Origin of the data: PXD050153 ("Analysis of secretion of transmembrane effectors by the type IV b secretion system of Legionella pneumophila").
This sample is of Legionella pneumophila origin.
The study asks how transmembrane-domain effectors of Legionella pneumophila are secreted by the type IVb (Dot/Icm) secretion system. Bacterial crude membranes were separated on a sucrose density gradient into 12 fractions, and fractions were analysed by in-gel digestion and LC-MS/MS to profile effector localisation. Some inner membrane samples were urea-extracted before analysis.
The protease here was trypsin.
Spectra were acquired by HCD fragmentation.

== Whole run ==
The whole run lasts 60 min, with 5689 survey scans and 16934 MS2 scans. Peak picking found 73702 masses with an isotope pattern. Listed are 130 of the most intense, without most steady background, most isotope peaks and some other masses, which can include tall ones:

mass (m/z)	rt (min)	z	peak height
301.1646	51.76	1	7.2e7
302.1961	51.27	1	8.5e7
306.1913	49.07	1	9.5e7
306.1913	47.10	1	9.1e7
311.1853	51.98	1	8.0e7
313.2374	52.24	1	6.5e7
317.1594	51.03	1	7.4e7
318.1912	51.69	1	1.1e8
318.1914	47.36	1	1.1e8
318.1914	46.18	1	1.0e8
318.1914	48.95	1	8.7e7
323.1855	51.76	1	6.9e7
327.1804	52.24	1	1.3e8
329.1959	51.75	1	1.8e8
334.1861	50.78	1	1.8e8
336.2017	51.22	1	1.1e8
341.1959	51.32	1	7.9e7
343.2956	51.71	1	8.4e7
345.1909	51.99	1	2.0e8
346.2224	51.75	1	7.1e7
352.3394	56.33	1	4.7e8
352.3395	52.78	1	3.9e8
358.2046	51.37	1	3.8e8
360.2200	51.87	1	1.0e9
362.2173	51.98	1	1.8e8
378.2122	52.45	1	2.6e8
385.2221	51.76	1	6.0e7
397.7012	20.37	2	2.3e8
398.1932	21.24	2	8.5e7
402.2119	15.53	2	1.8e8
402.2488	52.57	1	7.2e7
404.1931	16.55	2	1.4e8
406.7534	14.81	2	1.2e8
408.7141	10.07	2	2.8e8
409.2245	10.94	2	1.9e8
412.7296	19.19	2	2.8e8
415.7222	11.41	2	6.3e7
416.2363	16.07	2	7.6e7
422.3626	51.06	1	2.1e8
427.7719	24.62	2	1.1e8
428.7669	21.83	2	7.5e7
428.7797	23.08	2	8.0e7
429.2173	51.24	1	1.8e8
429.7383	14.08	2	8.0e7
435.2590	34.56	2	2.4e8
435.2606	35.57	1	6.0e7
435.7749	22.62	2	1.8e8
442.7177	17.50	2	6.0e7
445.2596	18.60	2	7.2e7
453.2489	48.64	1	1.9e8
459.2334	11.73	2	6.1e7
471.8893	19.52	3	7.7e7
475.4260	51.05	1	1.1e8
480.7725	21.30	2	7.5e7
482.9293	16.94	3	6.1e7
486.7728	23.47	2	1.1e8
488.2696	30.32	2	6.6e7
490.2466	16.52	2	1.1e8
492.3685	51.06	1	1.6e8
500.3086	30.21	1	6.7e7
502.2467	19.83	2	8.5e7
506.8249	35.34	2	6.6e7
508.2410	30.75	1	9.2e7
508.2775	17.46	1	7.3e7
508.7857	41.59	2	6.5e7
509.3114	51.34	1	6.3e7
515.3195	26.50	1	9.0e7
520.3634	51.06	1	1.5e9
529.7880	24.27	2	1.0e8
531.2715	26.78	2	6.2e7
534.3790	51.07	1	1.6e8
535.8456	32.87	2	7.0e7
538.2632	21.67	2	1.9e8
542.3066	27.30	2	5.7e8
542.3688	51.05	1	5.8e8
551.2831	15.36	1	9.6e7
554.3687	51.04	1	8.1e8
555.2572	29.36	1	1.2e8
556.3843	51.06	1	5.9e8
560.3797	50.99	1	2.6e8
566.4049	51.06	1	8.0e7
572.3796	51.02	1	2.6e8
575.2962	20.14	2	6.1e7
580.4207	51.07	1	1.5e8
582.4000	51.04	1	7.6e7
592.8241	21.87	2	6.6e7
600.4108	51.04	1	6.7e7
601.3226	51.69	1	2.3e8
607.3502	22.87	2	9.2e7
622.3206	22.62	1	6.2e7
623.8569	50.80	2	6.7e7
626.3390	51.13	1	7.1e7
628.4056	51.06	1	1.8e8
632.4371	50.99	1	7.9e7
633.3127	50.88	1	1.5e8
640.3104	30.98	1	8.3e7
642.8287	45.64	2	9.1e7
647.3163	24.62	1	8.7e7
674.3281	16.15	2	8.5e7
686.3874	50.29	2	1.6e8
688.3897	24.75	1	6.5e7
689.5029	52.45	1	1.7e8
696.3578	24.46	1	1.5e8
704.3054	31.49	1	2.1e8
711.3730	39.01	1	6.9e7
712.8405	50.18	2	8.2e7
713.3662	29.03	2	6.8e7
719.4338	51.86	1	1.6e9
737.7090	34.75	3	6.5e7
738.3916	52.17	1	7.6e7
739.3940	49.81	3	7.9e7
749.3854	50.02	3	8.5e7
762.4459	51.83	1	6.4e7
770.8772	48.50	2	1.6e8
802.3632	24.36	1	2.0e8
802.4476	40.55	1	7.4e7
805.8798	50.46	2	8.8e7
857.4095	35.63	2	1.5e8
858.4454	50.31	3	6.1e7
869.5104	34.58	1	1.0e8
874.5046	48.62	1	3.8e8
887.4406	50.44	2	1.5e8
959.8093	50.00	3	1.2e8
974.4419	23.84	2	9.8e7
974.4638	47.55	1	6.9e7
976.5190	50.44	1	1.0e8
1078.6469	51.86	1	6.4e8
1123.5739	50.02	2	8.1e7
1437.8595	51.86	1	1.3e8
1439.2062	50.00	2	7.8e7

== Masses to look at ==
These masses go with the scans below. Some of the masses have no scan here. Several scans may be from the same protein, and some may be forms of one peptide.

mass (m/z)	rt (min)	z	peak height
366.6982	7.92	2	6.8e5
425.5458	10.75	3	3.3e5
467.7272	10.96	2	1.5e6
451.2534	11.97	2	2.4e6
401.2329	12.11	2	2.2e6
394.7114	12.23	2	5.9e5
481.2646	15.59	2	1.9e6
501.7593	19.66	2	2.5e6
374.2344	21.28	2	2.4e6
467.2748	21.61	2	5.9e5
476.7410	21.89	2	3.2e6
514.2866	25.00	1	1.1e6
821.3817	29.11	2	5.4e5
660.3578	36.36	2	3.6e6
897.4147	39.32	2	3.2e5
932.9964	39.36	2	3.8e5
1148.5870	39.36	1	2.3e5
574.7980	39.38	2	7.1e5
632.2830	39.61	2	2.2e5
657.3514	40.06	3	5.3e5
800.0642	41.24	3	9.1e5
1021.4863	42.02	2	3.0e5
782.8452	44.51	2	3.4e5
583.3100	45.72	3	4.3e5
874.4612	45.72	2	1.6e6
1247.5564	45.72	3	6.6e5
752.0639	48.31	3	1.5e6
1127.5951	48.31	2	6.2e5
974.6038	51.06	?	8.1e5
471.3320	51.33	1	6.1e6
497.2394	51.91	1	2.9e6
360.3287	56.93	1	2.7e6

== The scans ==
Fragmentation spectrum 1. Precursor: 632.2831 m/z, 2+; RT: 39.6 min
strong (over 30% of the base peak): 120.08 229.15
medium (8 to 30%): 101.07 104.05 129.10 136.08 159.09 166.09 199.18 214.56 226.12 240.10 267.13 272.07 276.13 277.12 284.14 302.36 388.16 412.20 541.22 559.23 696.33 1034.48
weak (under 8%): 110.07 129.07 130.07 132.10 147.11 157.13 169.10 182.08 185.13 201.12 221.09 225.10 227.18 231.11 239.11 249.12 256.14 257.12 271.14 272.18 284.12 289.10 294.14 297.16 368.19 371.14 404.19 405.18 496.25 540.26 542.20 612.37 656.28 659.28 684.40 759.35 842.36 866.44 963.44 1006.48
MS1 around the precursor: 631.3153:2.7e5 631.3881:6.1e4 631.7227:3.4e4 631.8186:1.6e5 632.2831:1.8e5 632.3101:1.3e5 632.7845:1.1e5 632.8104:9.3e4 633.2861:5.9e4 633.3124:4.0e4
Assigned peaks:
- Imm-F, 120.08
- y1, 166.09
- y2-H2O, 276.13
- y2-NH3, 277.12
- b5, 559.23
- internal-PWQ, 412.20
- Imm-W, 159.09
- b5-H2O, 541.22
- a1, 101.07
- b2-NH3, 272.07
- b3, 388.16
- y3-H2O, 404.19
- y2, 294.14
- internal-VGNP, 368.19
- b3-NH3, 371.14
- internal-PWQQ, 540.26
- internal-VGN, 271.14
- b2, 289.10
- y3-NH3, 405.18
- b7, 842.36
- b5-NH3, 542.20
- b6, 656.28
Candidate: QC[Carbamidomethyl]VGNPWQQF
Reliability: 99%
Protein: 30S ribosomal protein S1 (rpsA, A0A0C9PEH3)

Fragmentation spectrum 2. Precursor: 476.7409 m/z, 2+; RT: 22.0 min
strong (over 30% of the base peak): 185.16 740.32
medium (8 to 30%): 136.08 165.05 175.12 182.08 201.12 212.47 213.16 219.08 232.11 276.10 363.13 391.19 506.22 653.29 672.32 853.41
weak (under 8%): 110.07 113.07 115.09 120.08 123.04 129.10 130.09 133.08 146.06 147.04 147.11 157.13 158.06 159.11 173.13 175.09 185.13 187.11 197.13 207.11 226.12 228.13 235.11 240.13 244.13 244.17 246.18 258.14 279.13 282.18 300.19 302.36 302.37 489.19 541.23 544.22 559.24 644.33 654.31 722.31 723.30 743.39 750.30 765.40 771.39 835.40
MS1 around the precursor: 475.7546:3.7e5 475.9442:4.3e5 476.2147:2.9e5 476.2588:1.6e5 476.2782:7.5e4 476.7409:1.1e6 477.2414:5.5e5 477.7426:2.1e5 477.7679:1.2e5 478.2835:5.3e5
Assigned peaks:
- y6, 740.32
- a2, 185.16
- b2, 213.16
- y3, 391.19
- y7, 853.41
- y5, 653.29
- y4, 506.22
- y1, 175.12
- internal-LS, 201.12
- internal-LS-CO, 173.13
- Imm-F, 120.08
- y7-H2O, 835.40
- internal-SF-CO, 207.11
- y6-H2O, 722.31
- internal-SF, 235.11
- y6-NH3, 723.30
- b3-H2O, 282.18
- b3, 300.19
- y4-NH3, 489.19
Candidate: VLSFDSER
Reliability: 99%
Protein: 30S ribosomal protein S1 (rpsA, A0A0C9PEH3)

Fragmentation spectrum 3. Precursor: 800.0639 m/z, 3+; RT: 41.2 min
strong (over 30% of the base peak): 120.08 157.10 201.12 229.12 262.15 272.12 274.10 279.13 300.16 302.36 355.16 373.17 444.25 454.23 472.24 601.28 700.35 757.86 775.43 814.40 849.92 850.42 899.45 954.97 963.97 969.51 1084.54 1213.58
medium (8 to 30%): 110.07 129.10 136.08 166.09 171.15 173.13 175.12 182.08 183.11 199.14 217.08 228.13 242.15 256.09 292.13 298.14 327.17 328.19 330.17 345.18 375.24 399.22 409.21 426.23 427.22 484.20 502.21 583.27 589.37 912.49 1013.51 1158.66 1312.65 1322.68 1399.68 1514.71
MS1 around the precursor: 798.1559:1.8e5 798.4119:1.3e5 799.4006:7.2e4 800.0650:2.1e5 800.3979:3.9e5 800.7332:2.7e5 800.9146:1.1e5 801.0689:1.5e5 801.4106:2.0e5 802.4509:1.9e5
Assigned peaks:
- y16++ isotope, 850.42
- b4-H2O, 355.16
- b4, 373.17
- y16++, 849.92
- y7, 775.43
- y18++, 963.97
- y11, 1213.58
- y9, 969.51
- y17++, 899.45
- b3, 272.12
- internal-TV, 201.12
- internal-EVA, 300.16
- b7, 700.35
- y14++, 757.86
- internal-VE, 229.12
- y10, 1084.54
- y15++, 814.40
- y18-H2O++, 954.97
- b5-H2O, 454.23
- a5, 444.25
- y2, 262.15
- b6, 601.28
- internal-GDT, 274.10
- b2, 157.10
- b5, 472.24
- internal-TV-CO, 173.13
- internal-VEVA, 399.22
- y5, 589.37
- internal-GDT-H2O, 256.09
- y1, 175.12
- b6-H2O, 583.27
- y3, 375.24
- internal-DT, 217.08
- y13, 1399.68
- y14, 1514.71
- y19++, 1013.51
- y12, 1312.65
- y8, 912.49
- internal-TVE, 330.17
- internal-TV-H2O, 183.11
- a2, 129.10
- Imm-H, 110.07
- a4, 345.18
- internal-VEV, 328.19
Candidate: VGDTVEVALDSVEDGHGETLLSR
Reliability: 99%
Protein: 30S ribosomal protein S1 (rpsA, A0A0C9PEH3)

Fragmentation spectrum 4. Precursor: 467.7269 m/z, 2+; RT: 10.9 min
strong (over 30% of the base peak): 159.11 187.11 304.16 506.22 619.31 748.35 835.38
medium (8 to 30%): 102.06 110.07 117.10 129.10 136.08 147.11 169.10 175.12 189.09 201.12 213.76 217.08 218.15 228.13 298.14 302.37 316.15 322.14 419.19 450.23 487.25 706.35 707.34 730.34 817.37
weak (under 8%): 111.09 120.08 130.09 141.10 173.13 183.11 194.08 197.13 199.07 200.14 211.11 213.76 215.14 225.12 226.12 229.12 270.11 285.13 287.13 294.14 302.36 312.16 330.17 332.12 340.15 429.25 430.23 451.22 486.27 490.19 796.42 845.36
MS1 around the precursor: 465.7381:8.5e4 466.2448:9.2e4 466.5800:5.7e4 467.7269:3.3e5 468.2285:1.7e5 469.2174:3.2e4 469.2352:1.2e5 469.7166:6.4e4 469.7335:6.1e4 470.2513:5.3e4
Assigned peaks:
- y7, 835.38
- y2, 304.16
- y6, 748.35
- y5, 619.31
- y4, 506.22
- a2, 159.11
- b2, 187.11
- b3-H2O, 298.14
- b2-H2O, 169.10
- internal-LS, 201.12
- Imm-E, 102.06
- y1, 175.12
- internal-SE, 217.08
- y3, 419.19
- b3, 316.15
- y6-H2O, 730.34
- internal-SE-CO, 189.09
- y7-H2O, 817.37
- internal-SE-H2O, 199.07
- internal-SEL, 330.17
- y2-NH3, 287.13
- internal-LS-H2O, 183.11
- internal-LS-CO, 173.13
- internal-SEL-H2O, 312.16
Candidate: VSELSDER
Reliability: 99%
Protein: 30S ribosomal protein S1 (rpsA, A0A0C9PEH3)

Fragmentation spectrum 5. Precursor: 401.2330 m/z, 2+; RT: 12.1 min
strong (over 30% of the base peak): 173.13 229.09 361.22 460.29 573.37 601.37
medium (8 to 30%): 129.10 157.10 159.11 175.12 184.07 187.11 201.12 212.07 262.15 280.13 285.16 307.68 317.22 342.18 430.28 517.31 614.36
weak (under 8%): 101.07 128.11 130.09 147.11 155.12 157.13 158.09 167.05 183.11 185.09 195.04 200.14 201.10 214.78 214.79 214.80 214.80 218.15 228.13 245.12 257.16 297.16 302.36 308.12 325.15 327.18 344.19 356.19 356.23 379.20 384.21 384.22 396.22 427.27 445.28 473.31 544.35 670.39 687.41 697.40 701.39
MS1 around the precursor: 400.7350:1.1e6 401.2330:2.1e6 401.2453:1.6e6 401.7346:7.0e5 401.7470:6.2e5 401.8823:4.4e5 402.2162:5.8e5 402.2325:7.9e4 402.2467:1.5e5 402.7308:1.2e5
Assigned peaks:
- y4, 460.29
- y3, 361.22
- b2, 229.09
- y5, 573.37
- y1, 175.12
- b2-NH3, 212.07
- y2, 262.15
- b3, 342.18
- b3-NH3, 325.15
- a2, 201.10
- y2-NH3, 245.12
- y3-NH3, 344.19
- y6, 687.41
- y1-NH3, 158.09
- y6-NH3, 670.39
Candidate: NNIVVSR
Reliability: 99%
Protein: 30S ribosomal protein S1 (rpsA, A0A0C9PEH3)

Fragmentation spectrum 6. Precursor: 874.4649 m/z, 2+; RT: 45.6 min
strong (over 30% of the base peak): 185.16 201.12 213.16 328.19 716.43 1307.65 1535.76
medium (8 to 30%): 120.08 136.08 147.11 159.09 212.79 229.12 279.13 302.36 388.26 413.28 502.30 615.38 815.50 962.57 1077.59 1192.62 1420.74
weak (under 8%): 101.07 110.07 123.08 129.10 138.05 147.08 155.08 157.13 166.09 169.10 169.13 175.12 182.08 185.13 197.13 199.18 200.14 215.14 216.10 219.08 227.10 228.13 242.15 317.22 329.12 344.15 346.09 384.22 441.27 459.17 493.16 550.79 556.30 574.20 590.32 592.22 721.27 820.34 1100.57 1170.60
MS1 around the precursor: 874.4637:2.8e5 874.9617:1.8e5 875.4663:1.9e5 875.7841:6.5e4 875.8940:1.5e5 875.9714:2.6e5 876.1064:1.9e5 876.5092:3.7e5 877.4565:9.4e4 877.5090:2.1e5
Assigned peaks:
- a2, 185.16
- b3, 328.19
- y7, 716.43
- y12, 1307.65
- b2, 213.16
- internal-VT, 201.12
- y14, 1535.76
- y8, 815.50
- y5, 502.30
- internal-ID, 229.12
- Imm-F, 120.08
- y11, 1192.62
- y9, 962.57
- y10, 1077.59
- y13, 1420.74
- y6, 615.38
- a4, 413.28
- y1, 147.11
- y4, 388.26
- internal-DID, 344.15
- y3, 317.22
- internal-LN, 228.13
- y1-H2O, 129.10
- internal-DDD, 346.09
- internal-TL-H2O, 197.13
- internal-LN-CO, 200.14
- internal-TL, 215.14
- internal-AGL, 242.15
- internal-DDDF, 493.16
- b4, 441.27
- internal-DIDD, 459.17
- b5, 556.30
Candidate: VIDIDDDFVTLNAGLK
Reliability: 99%
Protein: 30S ribosomal protein S1 (rpsA, A0A0C9PEH3)

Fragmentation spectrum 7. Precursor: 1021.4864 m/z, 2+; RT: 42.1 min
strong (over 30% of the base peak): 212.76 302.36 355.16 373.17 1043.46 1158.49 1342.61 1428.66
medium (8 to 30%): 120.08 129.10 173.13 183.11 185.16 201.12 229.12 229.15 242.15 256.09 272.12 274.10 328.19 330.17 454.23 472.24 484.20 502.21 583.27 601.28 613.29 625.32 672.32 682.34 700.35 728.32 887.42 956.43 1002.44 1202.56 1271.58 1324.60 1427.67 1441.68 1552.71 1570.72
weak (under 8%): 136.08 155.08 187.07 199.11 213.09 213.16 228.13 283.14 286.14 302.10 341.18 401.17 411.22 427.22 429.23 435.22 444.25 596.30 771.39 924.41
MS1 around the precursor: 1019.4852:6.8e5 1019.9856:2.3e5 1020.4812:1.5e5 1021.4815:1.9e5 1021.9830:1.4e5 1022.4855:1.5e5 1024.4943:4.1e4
Compared with scan 3, this peptide measures about 356.21 Da lighter. The peaks in common include that scan's b3, b4, b5, b6 and b7. Shifted by that mass: that scan's y9 to 613.29 (y6 here), y10 to 728.32 (y7 here), y12 to 956.43 (y9 here), y13 to 1043.46 (y10 here), y14 to 1158.49 (y11 here).
Assigned peaks:
- b4-H2O, 355.16
- y13, 1342.61
- b4, 373.17
- y11, 1158.49
- y10, 1043.46
- y12, 1271.58
- b6, 601.28
- y15, 1570.72
- b6-H2O, 583.27
- b5-H2O, 454.23
- internal-TV, 201.12
- b5, 472.24
- y14, 1441.68
- internal-VEV, 328.19
- internal-VE, 229.12
- internal-TVE, 330.17
- b3, 272.12
- y7, 728.32
- a2, 129.10
- internal-GDT, 274.10
- b7, 700.35
- y9, 956.43
- y6, 613.29
- y15-H2O, 1552.71
- internal-GDT-H2O, 256.09
- b7-H2O, 682.34
- internal-TV-CO, 173.13
- y13-H2O, 1324.60
- internal-TV-H2O, 183.11
- internal-TVEV, 429.23
- internal-EDG, 302.10
- a5, 444.25
- internal-GE, 187.07
- internal-VEDG, 401.17
- b8, 771.39
Candidate: VGDTVEVALDSVEDGHGETL
Reliability: 99%
Protein: 30S ribosomal protein S1 (rpsA, A0A0C9PEH3)

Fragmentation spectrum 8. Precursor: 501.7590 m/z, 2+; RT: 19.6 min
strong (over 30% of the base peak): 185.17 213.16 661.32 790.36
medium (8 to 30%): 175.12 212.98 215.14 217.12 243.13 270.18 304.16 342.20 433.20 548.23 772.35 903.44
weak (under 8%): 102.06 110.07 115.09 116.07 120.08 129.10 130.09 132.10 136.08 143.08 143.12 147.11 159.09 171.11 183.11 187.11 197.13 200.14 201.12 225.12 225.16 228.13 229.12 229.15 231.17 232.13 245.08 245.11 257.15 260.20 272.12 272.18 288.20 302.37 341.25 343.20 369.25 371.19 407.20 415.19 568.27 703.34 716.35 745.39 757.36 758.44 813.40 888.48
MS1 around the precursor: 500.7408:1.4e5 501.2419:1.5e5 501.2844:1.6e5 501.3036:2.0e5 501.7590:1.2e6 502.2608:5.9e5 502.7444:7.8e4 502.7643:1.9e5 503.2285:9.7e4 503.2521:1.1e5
Assigned peaks:
- y6, 790.36
- a2, 185.17
- b2, 213.16
- y5, 661.32
- y4, 548.23
- y7, 903.44
- y2, 304.16
- y3, 433.20
- y1, 175.12
- y6-H2O, 772.35
- internal-LE, 243.13
- internal-LE-CO, 215.14
- b3, 342.20
- Imm-E, 102.06
- internal-LE-H2O, 225.12
- internal-DE, 245.08
- internal-ID, 229.12
- y3-H2O, 415.19
- internal-ID-CO, 201.12
Candidate: VLEIDEER
Reliability: 99%
Protein: 30S ribosomal protein S1 (rpsA, A0A0C9PEH3)

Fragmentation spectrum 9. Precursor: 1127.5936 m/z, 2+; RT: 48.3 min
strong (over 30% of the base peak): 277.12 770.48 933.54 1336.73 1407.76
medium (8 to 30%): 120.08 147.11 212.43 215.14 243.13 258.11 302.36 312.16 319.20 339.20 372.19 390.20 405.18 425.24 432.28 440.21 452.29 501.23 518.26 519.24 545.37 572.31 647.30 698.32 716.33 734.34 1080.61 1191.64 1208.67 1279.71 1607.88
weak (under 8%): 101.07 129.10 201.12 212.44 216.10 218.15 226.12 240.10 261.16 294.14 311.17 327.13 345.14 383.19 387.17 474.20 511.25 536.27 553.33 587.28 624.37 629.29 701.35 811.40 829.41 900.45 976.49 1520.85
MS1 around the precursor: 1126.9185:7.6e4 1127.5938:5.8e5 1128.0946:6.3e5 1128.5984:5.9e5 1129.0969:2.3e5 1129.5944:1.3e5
Assigned peaks:
- y8, 770.48
- y14, 1407.76
- y13, 1336.73
- internal-FE, 277.12
- y9, 933.54
- Imm-F, 120.08
- y3, 319.20
- y4, 432.28
- internal-FEQ, 405.18
- y10, 1080.61
- b6-H2O, 716.33
- y11, 1208.67
- b2, 243.13
- b3, 390.20
- internal-EQ, 258.11
- y5, 545.37
- y12, 1279.71
- b6, 734.34
- b3-H2O, 372.19
- internal-PGAII, 452.29
- b4-H2O, 501.23
- b4, 519.24
- a2, 215.14
- internal-PGAI, 339.20
- y1, 147.11
- y16, 1607.88
- y11-NH3, 1191.64
- internal-LFEQ, 518.26
- b5, 647.30
- y15, 1520.85
- internal-EQ-H2O, 240.10
- y2, 218.15
- internal-QS, 216.10
- internal-EQS-H2O, 327.13
- Imm-Q, 101.07
- b7-H2O, 829.41
- y1-H2O, 129.10
- b8-H2O, 900.45
- b5-H2O, 629.29
- internal-PGA, 226.12
- internal-PGAIIT, 553.33
- internal-FEQ-H2O, 387.17
- internal-LF, 261.16
- internal-EQS, 345.14
- y2-NH3, 201.12
Candidate: ELFEQSIAGAQFYPGAIITAK
Reliability: 99%
Protein: 30S ribosomal protein S1 (rpsA, A0A0C9PEH3)

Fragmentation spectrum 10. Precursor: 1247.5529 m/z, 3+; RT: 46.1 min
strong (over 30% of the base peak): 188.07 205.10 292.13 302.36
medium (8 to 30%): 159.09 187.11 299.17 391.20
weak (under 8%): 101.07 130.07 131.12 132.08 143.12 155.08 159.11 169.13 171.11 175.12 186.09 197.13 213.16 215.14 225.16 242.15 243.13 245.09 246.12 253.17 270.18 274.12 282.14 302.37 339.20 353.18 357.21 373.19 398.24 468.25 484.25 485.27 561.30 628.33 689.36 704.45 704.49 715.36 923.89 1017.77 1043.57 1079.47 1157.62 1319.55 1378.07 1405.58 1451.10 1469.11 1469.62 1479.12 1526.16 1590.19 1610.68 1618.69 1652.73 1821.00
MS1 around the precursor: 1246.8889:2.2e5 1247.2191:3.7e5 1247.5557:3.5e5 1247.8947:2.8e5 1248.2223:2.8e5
Assigned peaks: nothing assigned
Candidate: no reliable match

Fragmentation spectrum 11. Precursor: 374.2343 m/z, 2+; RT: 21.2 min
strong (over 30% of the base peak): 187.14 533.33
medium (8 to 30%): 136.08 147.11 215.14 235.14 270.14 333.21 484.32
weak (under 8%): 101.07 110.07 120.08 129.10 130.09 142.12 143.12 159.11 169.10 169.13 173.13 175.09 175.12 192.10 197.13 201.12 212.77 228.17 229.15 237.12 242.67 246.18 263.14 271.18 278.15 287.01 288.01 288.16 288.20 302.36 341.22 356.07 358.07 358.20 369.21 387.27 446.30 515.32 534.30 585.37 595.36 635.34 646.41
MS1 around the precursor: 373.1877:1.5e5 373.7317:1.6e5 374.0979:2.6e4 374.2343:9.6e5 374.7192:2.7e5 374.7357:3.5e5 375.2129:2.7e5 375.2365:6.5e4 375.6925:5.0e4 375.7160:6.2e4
Assigned peaks:
- a2, 187.14
- y5, 533.33
- y1, 147.11
- y3, 333.21
- b2, 215.14
- internal-SLS-H2O, 270.14
- internal-SLS, 288.16
- y2, 246.18
- y1-H2O, 129.10
- internal-IS, 201.12
- internal-IS-CO, 173.13
- y1-NH3, 130.09
- y6, 646.41
- y4, 446.30
- y5-H2O, 515.32
- b2-H2O, 197.13
- y2-NH3, 229.15
- y2-H2O, 228.17
Candidate: TISLSVK
Reliability: 99%
Protein: 30S ribosomal protein S1 (rpsA, A0A0C9PEH3)

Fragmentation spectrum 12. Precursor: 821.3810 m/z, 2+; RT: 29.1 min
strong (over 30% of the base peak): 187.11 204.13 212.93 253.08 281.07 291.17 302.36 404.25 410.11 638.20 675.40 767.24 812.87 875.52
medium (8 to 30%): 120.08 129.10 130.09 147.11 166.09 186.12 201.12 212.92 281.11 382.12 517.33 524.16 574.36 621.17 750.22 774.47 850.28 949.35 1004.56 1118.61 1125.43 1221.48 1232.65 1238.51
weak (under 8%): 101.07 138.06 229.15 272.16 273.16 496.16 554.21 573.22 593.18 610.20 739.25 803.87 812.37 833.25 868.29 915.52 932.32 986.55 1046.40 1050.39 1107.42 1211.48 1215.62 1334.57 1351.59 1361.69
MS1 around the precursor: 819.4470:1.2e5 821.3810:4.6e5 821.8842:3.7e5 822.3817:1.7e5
Assigned peaks:
- y3, 291.17
- b2, 281.07
- y7, 675.40
- b3, 410.11
- y2-NH3, 187.11
- y9, 875.52
- b6, 767.24
- p-NH3++, 812.87
- y4, 404.25
- y2, 204.13
- b5, 638.20
- a2, 253.08
- y6, 574.36
- y1-H2O, 129.10
- y10, 1004.56
- b4, 524.16
- y8, 774.47
- b7-H2O, 850.28
- y1, 147.11
- y12, 1232.65
- b11, 1238.51
- y11, 1118.61
- b8-H2O, 949.35
- a3, 382.12
- b10, 1125.43
- b6-NH3, 750.22
- y2-H2O, 186.12
- b5-NH3, 621.17
- y1-NH3, 130.09
- b11-NH3, 1221.48
- internal-TV, 201.12
- y5, 517.33
- b7, 868.29
- b10-H2O, 1107.42
- p-H2O++, 812.37
- y10-H2O, 986.55
- a5, 610.20
- y13, 1361.69
- b9-H2O, 1050.39
- a4, 496.16
- y12-NH3, 1215.62
- b12, 1351.59
- b10-H2O++, 554.21
- y3-H2O, 273.16
- internal-TGL, 272.16
- b12-NH3, 1334.57
- a6, 739.25
Candidate: C[Pyro-carbamidomethyl]HENNETVTGLISGK
Reliability: 75%
Protein: 30S ribosomal protein S1 (rpsA, A0A0C9PEH3), if the peptide is right

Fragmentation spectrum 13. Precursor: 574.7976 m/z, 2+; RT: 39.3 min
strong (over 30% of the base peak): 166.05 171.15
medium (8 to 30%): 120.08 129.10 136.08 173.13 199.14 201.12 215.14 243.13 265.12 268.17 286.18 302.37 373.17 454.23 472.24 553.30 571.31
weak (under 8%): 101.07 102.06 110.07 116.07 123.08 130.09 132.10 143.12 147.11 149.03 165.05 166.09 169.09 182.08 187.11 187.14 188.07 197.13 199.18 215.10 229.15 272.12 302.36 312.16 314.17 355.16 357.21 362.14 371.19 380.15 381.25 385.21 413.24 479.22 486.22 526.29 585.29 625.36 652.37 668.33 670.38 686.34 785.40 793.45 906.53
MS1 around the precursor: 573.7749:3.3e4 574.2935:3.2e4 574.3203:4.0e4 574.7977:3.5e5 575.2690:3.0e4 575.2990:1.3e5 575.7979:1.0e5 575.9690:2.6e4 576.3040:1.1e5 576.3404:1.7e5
Assigned peaks:
- y1, 166.05
- a2, 171.15
- y2, 265.12
- y2-CH4SO, 201.12
- b2, 199.14
- b3-H2O, 268.17
- b6, 571.31
- b6-H2O, 553.30
- b3, 286.18
- internal-SLGD, 373.17
- internal-DVV, 314.17
- y3, 380.15
- internal-DV, 215.10
- y7-CH4SO, 686.34
- y4, 479.22
- internal-VS, 187.11
- internal-GDV, 272.12
- internal-GDVV, 371.19
- b7-H2O, 652.37
- b7, 670.38
- internal-VSLG, 357.21
- b4-H2O, 381.25
- y1-CH4SO, 102.06
- internal-LGDV, 385.21
- y3-H2O, 362.14
- internal-VVDV, 413.24
Candidate: VVSLGDVVDVM[Oxidation]
Reliability: 99%
Protein: 30S ribosomal protein S1 (rpsA, A0A0C9PEH3)

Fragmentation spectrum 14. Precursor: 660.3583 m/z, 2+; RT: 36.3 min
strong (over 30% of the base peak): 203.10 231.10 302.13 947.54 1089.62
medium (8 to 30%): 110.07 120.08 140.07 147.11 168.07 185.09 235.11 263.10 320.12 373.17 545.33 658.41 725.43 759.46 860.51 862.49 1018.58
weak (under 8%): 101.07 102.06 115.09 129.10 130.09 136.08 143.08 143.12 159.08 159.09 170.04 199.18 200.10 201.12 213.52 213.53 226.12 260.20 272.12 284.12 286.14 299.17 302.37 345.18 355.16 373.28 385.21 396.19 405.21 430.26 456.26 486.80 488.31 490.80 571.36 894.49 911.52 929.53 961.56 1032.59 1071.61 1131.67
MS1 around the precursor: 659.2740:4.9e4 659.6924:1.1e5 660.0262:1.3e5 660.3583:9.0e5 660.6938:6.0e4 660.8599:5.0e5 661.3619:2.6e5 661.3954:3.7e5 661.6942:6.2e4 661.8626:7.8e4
Assigned peaks:
- b2, 231.10
- a2, 203.10
- y11, 1089.62
- b3, 302.13
- y9, 947.54
- y10, 1018.58
- y8, 860.51
- y7, 759.46
- y5, 545.33
- y6, 658.41
- y1, 147.11
- b4, 373.17
- y3, 373.28
- b3-H2O, 284.12
- y2, 260.20
- y11-H2O, 1071.61
- internal-LGD, 286.14
- internal-AA-CO, 115.09
- internal-AA, 143.08
- b4-H2O, 355.16
- y4, 488.31
- y9-H2O, 929.53
- internal-AS, 159.08
- y1-H2O, 129.10
- Imm-E, 102.06
- a4, 345.18
- y1-NH3, 130.09
- internal-EAA, 272.12
Candidate: TEAASTTLGDLLK
Reliability: 99%
Protein: 30S ribosomal protein S1 (rpsA, A0A0C9PEH3)

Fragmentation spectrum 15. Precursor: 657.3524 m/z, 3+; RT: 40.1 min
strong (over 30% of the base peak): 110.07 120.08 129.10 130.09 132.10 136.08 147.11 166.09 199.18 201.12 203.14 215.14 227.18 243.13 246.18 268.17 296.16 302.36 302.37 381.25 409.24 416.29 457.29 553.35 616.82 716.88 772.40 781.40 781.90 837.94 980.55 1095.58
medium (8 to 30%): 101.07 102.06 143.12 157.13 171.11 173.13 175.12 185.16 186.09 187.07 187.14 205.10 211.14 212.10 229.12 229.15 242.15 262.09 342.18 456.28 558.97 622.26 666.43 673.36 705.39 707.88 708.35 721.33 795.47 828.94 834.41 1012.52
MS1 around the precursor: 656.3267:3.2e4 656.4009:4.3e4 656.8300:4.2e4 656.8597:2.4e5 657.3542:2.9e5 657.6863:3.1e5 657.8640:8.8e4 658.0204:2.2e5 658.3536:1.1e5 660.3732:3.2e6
Assigned peaks:
- y14++ isotope, 781.90
- y14++, 781.40
- y13++, 716.88
- y15++, 837.94
- y1-H2O, 129.10
- Imm-H, 110.07
- y1, 147.11
- b3, 296.16
- y11++, 616.82
- y14-H2O++, 772.40
- y5, 553.35
- y4, 416.29
- internal-LE, 243.13
- internal-LL-CO, 199.18
- y10, 1095.58
- b4, 409.24
- a4, 381.25
- y9, 980.55
- y1-NH3, 130.09
- a3, 268.17
- y2, 246.18
- internal-SL, 201.12
- internal-LE-CO, 215.14
- internal-LL, 227.18
- internal-GI-CO, 143.12
- y6, 666.43
- internal-GI, 171.11
- y15+++, 558.97
- y12++, 673.36
- internal-SL-CO, 173.13
- Imm-Q, 101.07
- y7, 795.47
- internal-GQ, 186.09
- Imm-E, 102.06
- y2-NH3, 229.15
- y13-H2O++, 707.88
- y15-H2O++, 828.94
Candidate: [Gln->pyro-Glu]-QALLESLHDGQELHGIVK
Reliability: 99%
Protein: 30S ribosomal protein S1 (rpsA, A0A0C9PEH3)

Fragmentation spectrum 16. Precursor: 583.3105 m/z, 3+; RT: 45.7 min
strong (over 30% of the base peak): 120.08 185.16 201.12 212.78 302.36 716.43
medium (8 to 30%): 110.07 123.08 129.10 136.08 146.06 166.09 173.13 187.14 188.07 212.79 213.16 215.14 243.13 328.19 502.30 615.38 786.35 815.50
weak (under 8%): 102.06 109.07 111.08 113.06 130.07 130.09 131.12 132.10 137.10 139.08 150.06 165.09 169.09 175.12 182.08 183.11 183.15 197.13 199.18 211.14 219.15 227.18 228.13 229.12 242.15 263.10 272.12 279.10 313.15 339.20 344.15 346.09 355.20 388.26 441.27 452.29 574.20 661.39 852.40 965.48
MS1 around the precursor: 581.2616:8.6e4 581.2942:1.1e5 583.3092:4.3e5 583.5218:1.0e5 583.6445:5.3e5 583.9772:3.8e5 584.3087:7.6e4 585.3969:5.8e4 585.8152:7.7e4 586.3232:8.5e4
Same neutral mass as scan 6, at another charge and at about the same time. Recurring here: scan 6's b2, b3, b4, y4, y5, y6, y7 and y8.
Assigned peaks:
- Imm-F, 120.08
- y7, 716.43
- a2, 185.16
- y5, 502.30
- y1-H2O, 129.10
- y6, 615.38
- b2, 213.16
- b7, 786.35
- y8, 815.50
- b3, 328.19
- y4, 388.26
- internal-DID, 344.15
- internal-AGL, 242.15
- y1-NH3, 130.09
- b4, 441.27
- internal-DDD, 346.09
Candidate: VIDIDDDFVTLNAGLK
Reliability: 99%
Protein: 30S ribosomal protein S1 (rpsA, A0A0C9PEH3)

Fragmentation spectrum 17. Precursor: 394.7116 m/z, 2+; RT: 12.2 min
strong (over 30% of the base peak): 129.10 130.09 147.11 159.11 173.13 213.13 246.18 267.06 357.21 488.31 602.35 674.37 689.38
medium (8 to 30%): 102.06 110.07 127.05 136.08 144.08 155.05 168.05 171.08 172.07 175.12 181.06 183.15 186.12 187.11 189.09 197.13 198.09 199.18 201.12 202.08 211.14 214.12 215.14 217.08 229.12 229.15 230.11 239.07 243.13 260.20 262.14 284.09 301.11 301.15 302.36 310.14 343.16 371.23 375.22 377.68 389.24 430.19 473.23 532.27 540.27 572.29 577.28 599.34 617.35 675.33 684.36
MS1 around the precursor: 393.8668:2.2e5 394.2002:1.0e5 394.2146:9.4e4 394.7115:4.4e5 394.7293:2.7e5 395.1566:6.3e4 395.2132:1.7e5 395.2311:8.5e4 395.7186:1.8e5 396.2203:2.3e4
Assigned peaks:
- y1, 147.11
- y4, 488.31
- y2, 246.18
- y1-H2O, 129.10
- y6, 674.37
- y3-H2O, 357.21
- y1-NH3, 130.09
- y3, 375.22
- b2, 172.07
- y5, 617.35
- Imm-E, 102.06
- y2-NH3, 229.15
- b2-NH3, 155.05
- y5-H2O, 599.34
- b3, 301.11
- a2, 144.08
- b3-NH3, 284.09
Candidate: NGELEVK
Reliability: 99%
Protein: 30S ribosomal protein S1 (rpsA, A0A0C9PEH3)

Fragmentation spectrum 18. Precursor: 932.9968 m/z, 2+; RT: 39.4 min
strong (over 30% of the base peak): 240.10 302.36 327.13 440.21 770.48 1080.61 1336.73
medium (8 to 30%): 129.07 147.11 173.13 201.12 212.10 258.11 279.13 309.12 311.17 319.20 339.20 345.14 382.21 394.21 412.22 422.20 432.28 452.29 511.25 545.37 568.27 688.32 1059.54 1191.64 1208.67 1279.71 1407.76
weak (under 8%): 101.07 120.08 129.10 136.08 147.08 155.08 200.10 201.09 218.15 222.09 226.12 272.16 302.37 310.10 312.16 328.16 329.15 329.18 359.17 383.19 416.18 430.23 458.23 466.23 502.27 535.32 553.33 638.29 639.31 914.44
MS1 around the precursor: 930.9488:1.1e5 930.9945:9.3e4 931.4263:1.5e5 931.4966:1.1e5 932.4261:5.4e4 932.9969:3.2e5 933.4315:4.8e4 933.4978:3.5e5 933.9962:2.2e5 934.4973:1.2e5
Against scan 9, the neutral mass is about 389.19 Da lighter. Shared peaks include that scan's y4, y5, y8, y10, y11, y12, y13 and y14. Shifted by that mass: that scan's b5 to 258.11 (b2 here), b6 to 345.14 (b3 here).
Assigned peaks:
- y8, 770.48
- b3-H2O, 327.13
- b4-H2O, 440.21
- y13, 1336.73
- y10, 1080.61
- b2-H2O, 240.10
- y14, 1407.76
- b2, 258.11
- y4, 432.28
- y11, 1208.67
- y3, 319.20
- b3, 345.14
- b5-H2O, 511.25
- b6-H2O, 568.27
- internal-AG, 129.07
- internal-PGAI, 339.20
- y12, 1279.71
- internal-PGAII, 452.29
- y11-NH3, 1191.64
- y5, 545.37
- y2-NH3, 201.12
- y1, 147.11
- internal-QSI-H2O, 311.17
- y2, 218.15
- internal-PGAIIT, 553.33
- Imm-F, 120.08
- b7-H2O, 639.31
- y1-H2O, 129.10
- internal-PGA, 226.12
- Imm-Y, 136.08
- internal-PG, 155.08
- internal-SIA, 272.16
- b9-H2O, 914.44
- Imm-Q, 101.07
- internal-QSI, 329.18
- a4, 430.23
- b4, 458.23
- internal-AQ, 200.10
- internal-AGAQ, 328.16
Candidate: EQSIAGAQFYPGAIITAK
Reliability: 99%
Protein: 30S ribosomal protein S1 (rpsA, A0A0C9PEH3)

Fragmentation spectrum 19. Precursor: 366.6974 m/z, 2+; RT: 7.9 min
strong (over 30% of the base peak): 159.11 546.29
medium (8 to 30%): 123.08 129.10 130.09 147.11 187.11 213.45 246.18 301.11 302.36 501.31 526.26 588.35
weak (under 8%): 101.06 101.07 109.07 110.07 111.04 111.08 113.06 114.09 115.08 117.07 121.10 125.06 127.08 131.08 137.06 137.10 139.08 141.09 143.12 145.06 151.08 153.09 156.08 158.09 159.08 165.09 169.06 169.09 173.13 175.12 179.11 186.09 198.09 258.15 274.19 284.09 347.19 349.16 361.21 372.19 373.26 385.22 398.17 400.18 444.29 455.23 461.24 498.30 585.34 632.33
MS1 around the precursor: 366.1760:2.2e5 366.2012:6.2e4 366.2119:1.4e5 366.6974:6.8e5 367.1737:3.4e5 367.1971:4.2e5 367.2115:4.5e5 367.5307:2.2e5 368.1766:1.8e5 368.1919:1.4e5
Assigned peaks:
- a2, 159.11
- y5, 546.29
- y1-H2O, 129.10
- y1, 147.11
- y2, 246.18
- internal-GQD, 301.11
- b2, 187.11
- y1-NH3, 130.09
- internal-GQ, 186.09
- y3, 361.21
- b4, 372.19
- internal-VGQD, 400.18
- internal-GQ-CO, 158.09
- Imm-Q, 101.07
Candidate: SVGQDVK
Reliability: 90%
Protein: 30S ribosomal protein S1 (rpsA, A0A0C9PEH3)

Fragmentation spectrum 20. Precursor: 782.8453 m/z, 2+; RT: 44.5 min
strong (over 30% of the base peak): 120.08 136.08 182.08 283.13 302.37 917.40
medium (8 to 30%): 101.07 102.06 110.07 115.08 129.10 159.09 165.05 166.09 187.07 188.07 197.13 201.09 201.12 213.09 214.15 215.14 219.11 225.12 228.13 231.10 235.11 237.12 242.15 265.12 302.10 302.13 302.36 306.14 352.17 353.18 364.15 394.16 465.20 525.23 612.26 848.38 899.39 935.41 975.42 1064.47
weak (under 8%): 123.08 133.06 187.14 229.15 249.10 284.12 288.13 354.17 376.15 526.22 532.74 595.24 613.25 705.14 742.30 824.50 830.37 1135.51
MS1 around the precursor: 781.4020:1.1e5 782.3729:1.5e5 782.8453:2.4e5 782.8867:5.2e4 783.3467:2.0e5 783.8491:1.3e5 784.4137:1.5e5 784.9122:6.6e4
Assigned peaks:
- Imm-F, 120.08
- y2, 283.13
- y1, 182.08
- Imm-Y, 136.08
- b9-H2O, 917.40
- internal-AE, 201.09
- Imm-E, 102.06
- b2, 242.15
- a2, 214.15
- internal-SFA, 306.14
- internal-FA, 219.11
- a1, 101.07
- b6-H2O, 612.26
- b2-NH3, 225.12
- b3-H2O, 353.18
- internal-SF, 235.11
- y2-H2O, 265.12
- internal-EG, 187.07
- internal-ET-H2O, 213.09
- b9, 935.41
- internal-AET, 302.13
- internal-ET, 231.10
- y3-H2O, 394.16
- internal-EGD, 302.10
- b10-H2O, 1064.47
- b8, 848.38
- y4-H2O, 465.20
- b5-H2O, 525.23
- b11-H2O, 1135.51
- b3-NH3, 354.17
- b8-H2O, 830.37
- internal-AET-H2O, 284.12
- internal-SFA-H2O, 288.13
- b5-NH3, 526.22
- b6-NH3, 613.25
Candidate: QLEGDSFASFAETY
Reliability: 85%
Protein: 30S ribosomal protein S1 (rpsA, A0A0C9PEH3)

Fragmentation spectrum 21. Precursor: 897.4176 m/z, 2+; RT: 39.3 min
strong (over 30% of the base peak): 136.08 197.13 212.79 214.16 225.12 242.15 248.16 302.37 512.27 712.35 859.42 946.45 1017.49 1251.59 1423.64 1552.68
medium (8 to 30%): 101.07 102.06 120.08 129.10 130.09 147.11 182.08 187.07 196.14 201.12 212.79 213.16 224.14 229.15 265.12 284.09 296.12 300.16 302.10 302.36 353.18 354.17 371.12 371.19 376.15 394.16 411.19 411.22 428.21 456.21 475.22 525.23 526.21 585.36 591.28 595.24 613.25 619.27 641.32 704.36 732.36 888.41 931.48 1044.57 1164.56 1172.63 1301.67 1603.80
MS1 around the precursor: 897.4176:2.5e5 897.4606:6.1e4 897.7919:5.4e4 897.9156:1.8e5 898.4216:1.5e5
Against scan 20, the neutral mass is about 229.14 Da heavier. Shared peaks include that scan's b2. Shifted by that mass: scan 20's y1 to 411.22 (y3 here), y2 to 512.27 (y4 here).
Assigned peaks:
- a2, 214.16
- y9, 1017.49
- b2, 242.15
- y8, 946.45
- y4, 512.27
- y14, 1552.68
- b2-NH3, 225.12
- y7, 859.42
- y11, 1251.59
- y6, 712.35
- y13, 1423.64
- Imm-Y, 136.08
- y2, 248.16
- Imm-F, 120.08
- b6-NH3, 613.25
- p-H2O++, 888.41
- b2-H2O, 224.14
- y3, 411.22
- b5-H2O, 525.23
- b3, 371.19
- y5, 641.32
- Imm-E, 102.06
- b3-NH3, 354.17
- y10, 1164.56
- internal-ETY-H2O, 376.15
- y1, 147.11
- internal-EGD, 302.10
- internal-LEG, 300.16
- y1-H2O, 129.10
- internal-EGD-H2O, 284.09
- b5-NH3, 526.21
- a1, 101.07
- b4-NH3, 411.19
- b3-H2O, 353.18
- internal-ETY, 394.16
- y1-NH3, 130.09
- internal-EG, 187.07
- internal-TY, 265.12
- b4, 428.21
Candidate: QLEGDSFASFAETYTK
Reliability: 99%
Protein: 30S ribosomal protein S1 (rpsA, A0A0C9PEH3)

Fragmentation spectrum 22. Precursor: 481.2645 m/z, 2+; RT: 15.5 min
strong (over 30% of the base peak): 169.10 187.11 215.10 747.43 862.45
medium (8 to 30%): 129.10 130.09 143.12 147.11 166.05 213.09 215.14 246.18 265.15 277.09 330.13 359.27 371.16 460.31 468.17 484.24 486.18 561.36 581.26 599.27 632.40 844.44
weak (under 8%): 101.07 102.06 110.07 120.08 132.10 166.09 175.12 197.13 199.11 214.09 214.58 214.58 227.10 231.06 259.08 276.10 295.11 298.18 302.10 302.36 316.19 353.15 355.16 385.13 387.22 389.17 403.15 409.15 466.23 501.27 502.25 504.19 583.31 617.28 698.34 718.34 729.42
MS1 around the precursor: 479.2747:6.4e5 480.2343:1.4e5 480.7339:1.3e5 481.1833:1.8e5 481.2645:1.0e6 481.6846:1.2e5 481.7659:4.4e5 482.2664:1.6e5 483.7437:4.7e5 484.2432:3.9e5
Assigned peaks:
- y8, 862.45
- y7, 747.43
- a2, 187.11
- b2, 215.10
- y6, 632.40
- y5, 561.36
- y2, 246.18
- y1, 147.11
- y1-H2O, 129.10
- b3, 330.13
- y4, 460.31
- y3, 359.27
- y1-NH3, 130.09
- y8-H2O, 844.44
- internal-TI, 215.14
- internal-TTI-H2O, 298.18
- internal-DATT, 389.17
- internal-TI-H2O, 197.13
- internal-DDA, 302.10
- y7-H2O, 729.42
- b7-H2O, 698.34
- internal-DDAT, 403.15
- internal-DD, 231.06
- internal-ATTI, 387.22
- internal-TTI, 316.19
Candidate: VDDATTIVK
Reliability: 99%
Protein: 30S ribosomal protein S1 (rpsA, A0A0C9PEH3)

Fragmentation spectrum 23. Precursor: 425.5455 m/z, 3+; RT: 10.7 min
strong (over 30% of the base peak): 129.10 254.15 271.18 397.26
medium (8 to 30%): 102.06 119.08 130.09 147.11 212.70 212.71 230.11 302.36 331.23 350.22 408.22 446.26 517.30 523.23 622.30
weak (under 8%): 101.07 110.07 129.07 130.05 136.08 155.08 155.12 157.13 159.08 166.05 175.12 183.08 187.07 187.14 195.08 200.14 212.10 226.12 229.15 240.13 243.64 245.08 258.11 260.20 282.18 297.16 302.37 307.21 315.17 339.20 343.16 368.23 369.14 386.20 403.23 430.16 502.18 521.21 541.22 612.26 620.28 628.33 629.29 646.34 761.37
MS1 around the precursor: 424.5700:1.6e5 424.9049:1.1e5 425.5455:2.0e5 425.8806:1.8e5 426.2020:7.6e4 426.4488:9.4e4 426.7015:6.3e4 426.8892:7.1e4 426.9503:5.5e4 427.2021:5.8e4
Assigned peaks:
- y1-H2O, 129.10
- y5, 517.30
- y1, 147.11
- y4, 446.26
- Imm-E, 102.06
- y3, 331.23
- y1-NH3, 130.09
- Imm-Q, 101.07
- internal-ADA, 258.11
- y7, 761.37
- b2, 200.14
- b4, 386.20
- y2, 260.20
- y6, 646.34
- b6, 629.29
- b3, 315.17
- y6-H2O, 628.33
- b6-NH3, 612.26
- b3-H2O, 297.16
- internal-DAQD, 430.16
Candidate: AKDAQDEADAIK
Reliability: 99%
Protein: 30S ribosomal protein S1 (rpsA, A0A0C9PEH3)

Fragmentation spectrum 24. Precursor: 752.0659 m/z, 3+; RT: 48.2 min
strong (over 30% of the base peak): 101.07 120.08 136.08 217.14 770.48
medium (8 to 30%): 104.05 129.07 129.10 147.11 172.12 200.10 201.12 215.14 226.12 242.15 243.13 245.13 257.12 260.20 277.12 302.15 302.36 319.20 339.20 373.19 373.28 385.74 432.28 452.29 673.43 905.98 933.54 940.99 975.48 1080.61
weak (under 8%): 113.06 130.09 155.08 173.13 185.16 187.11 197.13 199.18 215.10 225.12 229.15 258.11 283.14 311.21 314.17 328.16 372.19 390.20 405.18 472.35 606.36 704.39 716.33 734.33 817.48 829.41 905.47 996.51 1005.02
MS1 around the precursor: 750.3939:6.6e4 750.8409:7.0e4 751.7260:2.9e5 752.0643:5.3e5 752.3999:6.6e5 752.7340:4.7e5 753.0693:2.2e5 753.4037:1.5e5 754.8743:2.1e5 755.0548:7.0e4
Same neutral mass as scan 9, at another charge and at about the same time. Shared peaks include scan 9's b3, b6, y1, y3, y4, y8, y9 and y10.
Assigned peaks:
- y8, 770.48
- Imm-F, 120.08
- Imm-Y, 136.08
- Imm-Q, 101.07
- y8++, 385.74
- y10, 1080.61
- y9, 933.54
- y1, 147.11
- a2, 215.14
- internal-PGAI, 339.20
- internal-AG, 129.07
- b2, 243.13
- y7, 673.43
- y1-H2O, 129.10
- internal-AQ, 200.10
- internal-PGA, 226.12
- internal-FE, 277.12
- internal-PGAII, 452.29
- y3, 319.20
- y4, 432.28
- y2-NH3, 201.12
- internal-GAQ, 257.12
- b9, 975.48
- internal-IAG, 242.15
- y1-NH3, 130.09
- internal-PG, 155.08
- internal-AGAQ, 328.16
- b7-H2O, 829.41
- internal-FEQ, 405.18
- b2-H2O, 225.12
- b6, 734.33
- b3-H2O, 372.19
- internal-EQ, 258.11
- b6-H2O, 716.33
- b3, 390.20
Candidate: ELFEQSIAGAQFYPGAIITAK
Reliability: 99%
Protein: 30S ribosomal protein S1 (rpsA, A0A0C9PEH3)

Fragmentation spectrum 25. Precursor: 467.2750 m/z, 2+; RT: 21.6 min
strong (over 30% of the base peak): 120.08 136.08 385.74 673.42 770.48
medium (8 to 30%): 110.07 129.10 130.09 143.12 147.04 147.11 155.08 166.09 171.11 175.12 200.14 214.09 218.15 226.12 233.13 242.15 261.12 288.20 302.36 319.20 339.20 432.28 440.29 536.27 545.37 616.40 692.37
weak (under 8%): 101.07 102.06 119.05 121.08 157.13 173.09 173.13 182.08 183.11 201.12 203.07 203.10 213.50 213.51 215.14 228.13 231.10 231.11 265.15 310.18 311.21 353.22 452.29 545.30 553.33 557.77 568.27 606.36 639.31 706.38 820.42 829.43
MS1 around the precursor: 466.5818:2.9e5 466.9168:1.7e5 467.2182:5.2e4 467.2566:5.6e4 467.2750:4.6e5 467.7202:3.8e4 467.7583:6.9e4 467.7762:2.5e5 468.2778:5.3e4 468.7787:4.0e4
Compared with scan 18, this peptide measures about 931.44 Da lighter. Shared peaks include scan 18's y1, y2, y3, y4, y5 and y8.
Assigned peaks:
- y8++, 385.74
- Imm-Y, 136.08
- y7, 673.42
- y8, 770.48
- y1-H2O, 129.10
- y1, 147.11
- a2, 233.13
- internal-PGA, 226.12
- y3, 319.20
- y4, 432.28
- y1-NH3, 130.09
- internal-PGAI, 339.20
- internal-PG, 155.08
- y6, 616.40
- y2, 218.15
- y5, 545.37
- y2-H2O, 200.14
- internal-GAI, 242.15
- b2, 261.12
- y2-NH3, 201.12
- internal-PGAII, 452.29
- internal-IT, 215.14
- internal-PGAIIT, 553.33
- internal-TA, 173.09
Candidate: YPGAIITAK
Reliability: 99%
Protein: 30S ribosomal protein S1 (rpsA, A0A0C9PEH3)

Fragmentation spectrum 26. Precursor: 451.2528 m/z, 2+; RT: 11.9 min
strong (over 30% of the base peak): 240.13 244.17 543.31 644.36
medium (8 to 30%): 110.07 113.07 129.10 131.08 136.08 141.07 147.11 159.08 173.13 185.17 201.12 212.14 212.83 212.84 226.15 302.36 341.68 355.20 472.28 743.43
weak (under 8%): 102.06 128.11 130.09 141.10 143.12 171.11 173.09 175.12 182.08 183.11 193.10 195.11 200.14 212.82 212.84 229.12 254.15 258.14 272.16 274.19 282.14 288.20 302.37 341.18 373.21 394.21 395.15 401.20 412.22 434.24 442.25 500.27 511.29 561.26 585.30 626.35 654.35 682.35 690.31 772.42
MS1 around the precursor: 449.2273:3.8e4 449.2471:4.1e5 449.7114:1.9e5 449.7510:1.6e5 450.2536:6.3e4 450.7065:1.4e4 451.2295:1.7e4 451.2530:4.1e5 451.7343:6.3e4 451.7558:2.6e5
Assigned peaks:
- y2, 244.17
- y6, 644.36
- y5, 543.31
- b3-H2O, 240.13
- b2, 159.08
- a2, 131.08
- y3-H2O, 355.20
- y7, 743.43
- internal-TV-CO, 173.13
- y4, 472.28
- y1-H2O, 129.10
- internal-TV, 201.12
- y2-H2O, 226.15
- y1, 147.11
- b2-H2O, 141.07
- internal-TAVE, 401.20
- y3, 373.21
- y5++, 272.16
- internal-TA, 173.09
- internal-AV-CO, 143.12
- internal-TV-H2O, 183.11
- internal-VE, 229.12
- internal-AV, 171.11
- b4-H2O, 341.18
- y1-NH3, 130.09
- p-H2O++, 442.25
- b3, 258.14
- b5-H2O, 412.22
- Imm-E, 102.06
- y6-H2O, 626.35
- b6-H2O, 511.29
Candidate: GTVTAVEPK
Reliability: 99%
Protein: 30S ribosomal protein S1 (rpsA, A0A0C9PEH3)

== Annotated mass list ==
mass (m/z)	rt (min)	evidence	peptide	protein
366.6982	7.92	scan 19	SVGQDVK	rpsA
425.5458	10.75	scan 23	AKDAQDEADAIK	rpsA
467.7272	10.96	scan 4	VSELSDER	rpsA
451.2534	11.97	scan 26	GTVTAVEPK	rpsA
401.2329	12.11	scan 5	NNIVVSR	rpsA
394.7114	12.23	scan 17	NGELEVK	rpsA
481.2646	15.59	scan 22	VDDATTIVK	rpsA
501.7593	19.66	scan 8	VLEIDEER	rpsA
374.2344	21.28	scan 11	TISLSVK	rpsA
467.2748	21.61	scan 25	YPGAIITAK	rpsA
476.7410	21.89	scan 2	VLSFDSER	rpsA
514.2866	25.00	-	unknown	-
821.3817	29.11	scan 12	C[Pyro-carbamidomethyl]HENNETVTGLISGK (uncertain)	rpsA, if the peptide is right
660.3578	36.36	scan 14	TEAASTTLGDLLK	rpsA
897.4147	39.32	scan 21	QLEGDSFASFAETYTK	rpsA
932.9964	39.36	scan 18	EQSIAGAQFYPGAIITAK	rpsA
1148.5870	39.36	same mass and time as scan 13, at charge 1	VVSLGDVVDVM[Oxidation]	rpsA
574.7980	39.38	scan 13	VVSLGDVVDVM[Oxidation]	rpsA
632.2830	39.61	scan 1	QC[Carbamidomethyl]VGNPWQQF	rpsA
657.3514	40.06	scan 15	[Gln->pyro-Glu]-QALLESLHDGQELHGIVK	rpsA
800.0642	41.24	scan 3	VGDTVEVALDSVEDGHGETLLSR	rpsA
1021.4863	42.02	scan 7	VGDTVEVALDSVEDGHGETL	rpsA
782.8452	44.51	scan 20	QLEGDSFASFAETY	rpsA
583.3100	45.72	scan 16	VIDIDDDFVTLNAGLK	rpsA
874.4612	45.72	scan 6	VIDIDDDFVTLNAGLK	rpsA
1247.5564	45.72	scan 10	unknown	-
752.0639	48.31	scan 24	ELFEQSIAGAQFYPGAIITAK	rpsA
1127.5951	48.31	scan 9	ELFEQSIAGAQFYPGAIITAK	rpsA
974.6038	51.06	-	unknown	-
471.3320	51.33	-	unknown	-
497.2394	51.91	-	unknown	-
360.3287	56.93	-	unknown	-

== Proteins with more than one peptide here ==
- Scans 1, 2, 3, 4, 5, 6, 7, 8, 9, 11, 13, 14, 15, 16, 17, 18, 19, 20, 21, 22, 23, 24, 25 and 26: 22 peptides of 30S ribosomal protein S1 (rpsA, A0A0C9PEH3). These scans cover residues 7-43, 57-86, 164-170, 183-200, 236-242, 245-252, 321-339, 348-357, 435-450, 456-464, 480-496, 514-532 and 537-549 of its 558 residues. Scan 12 may belong here too.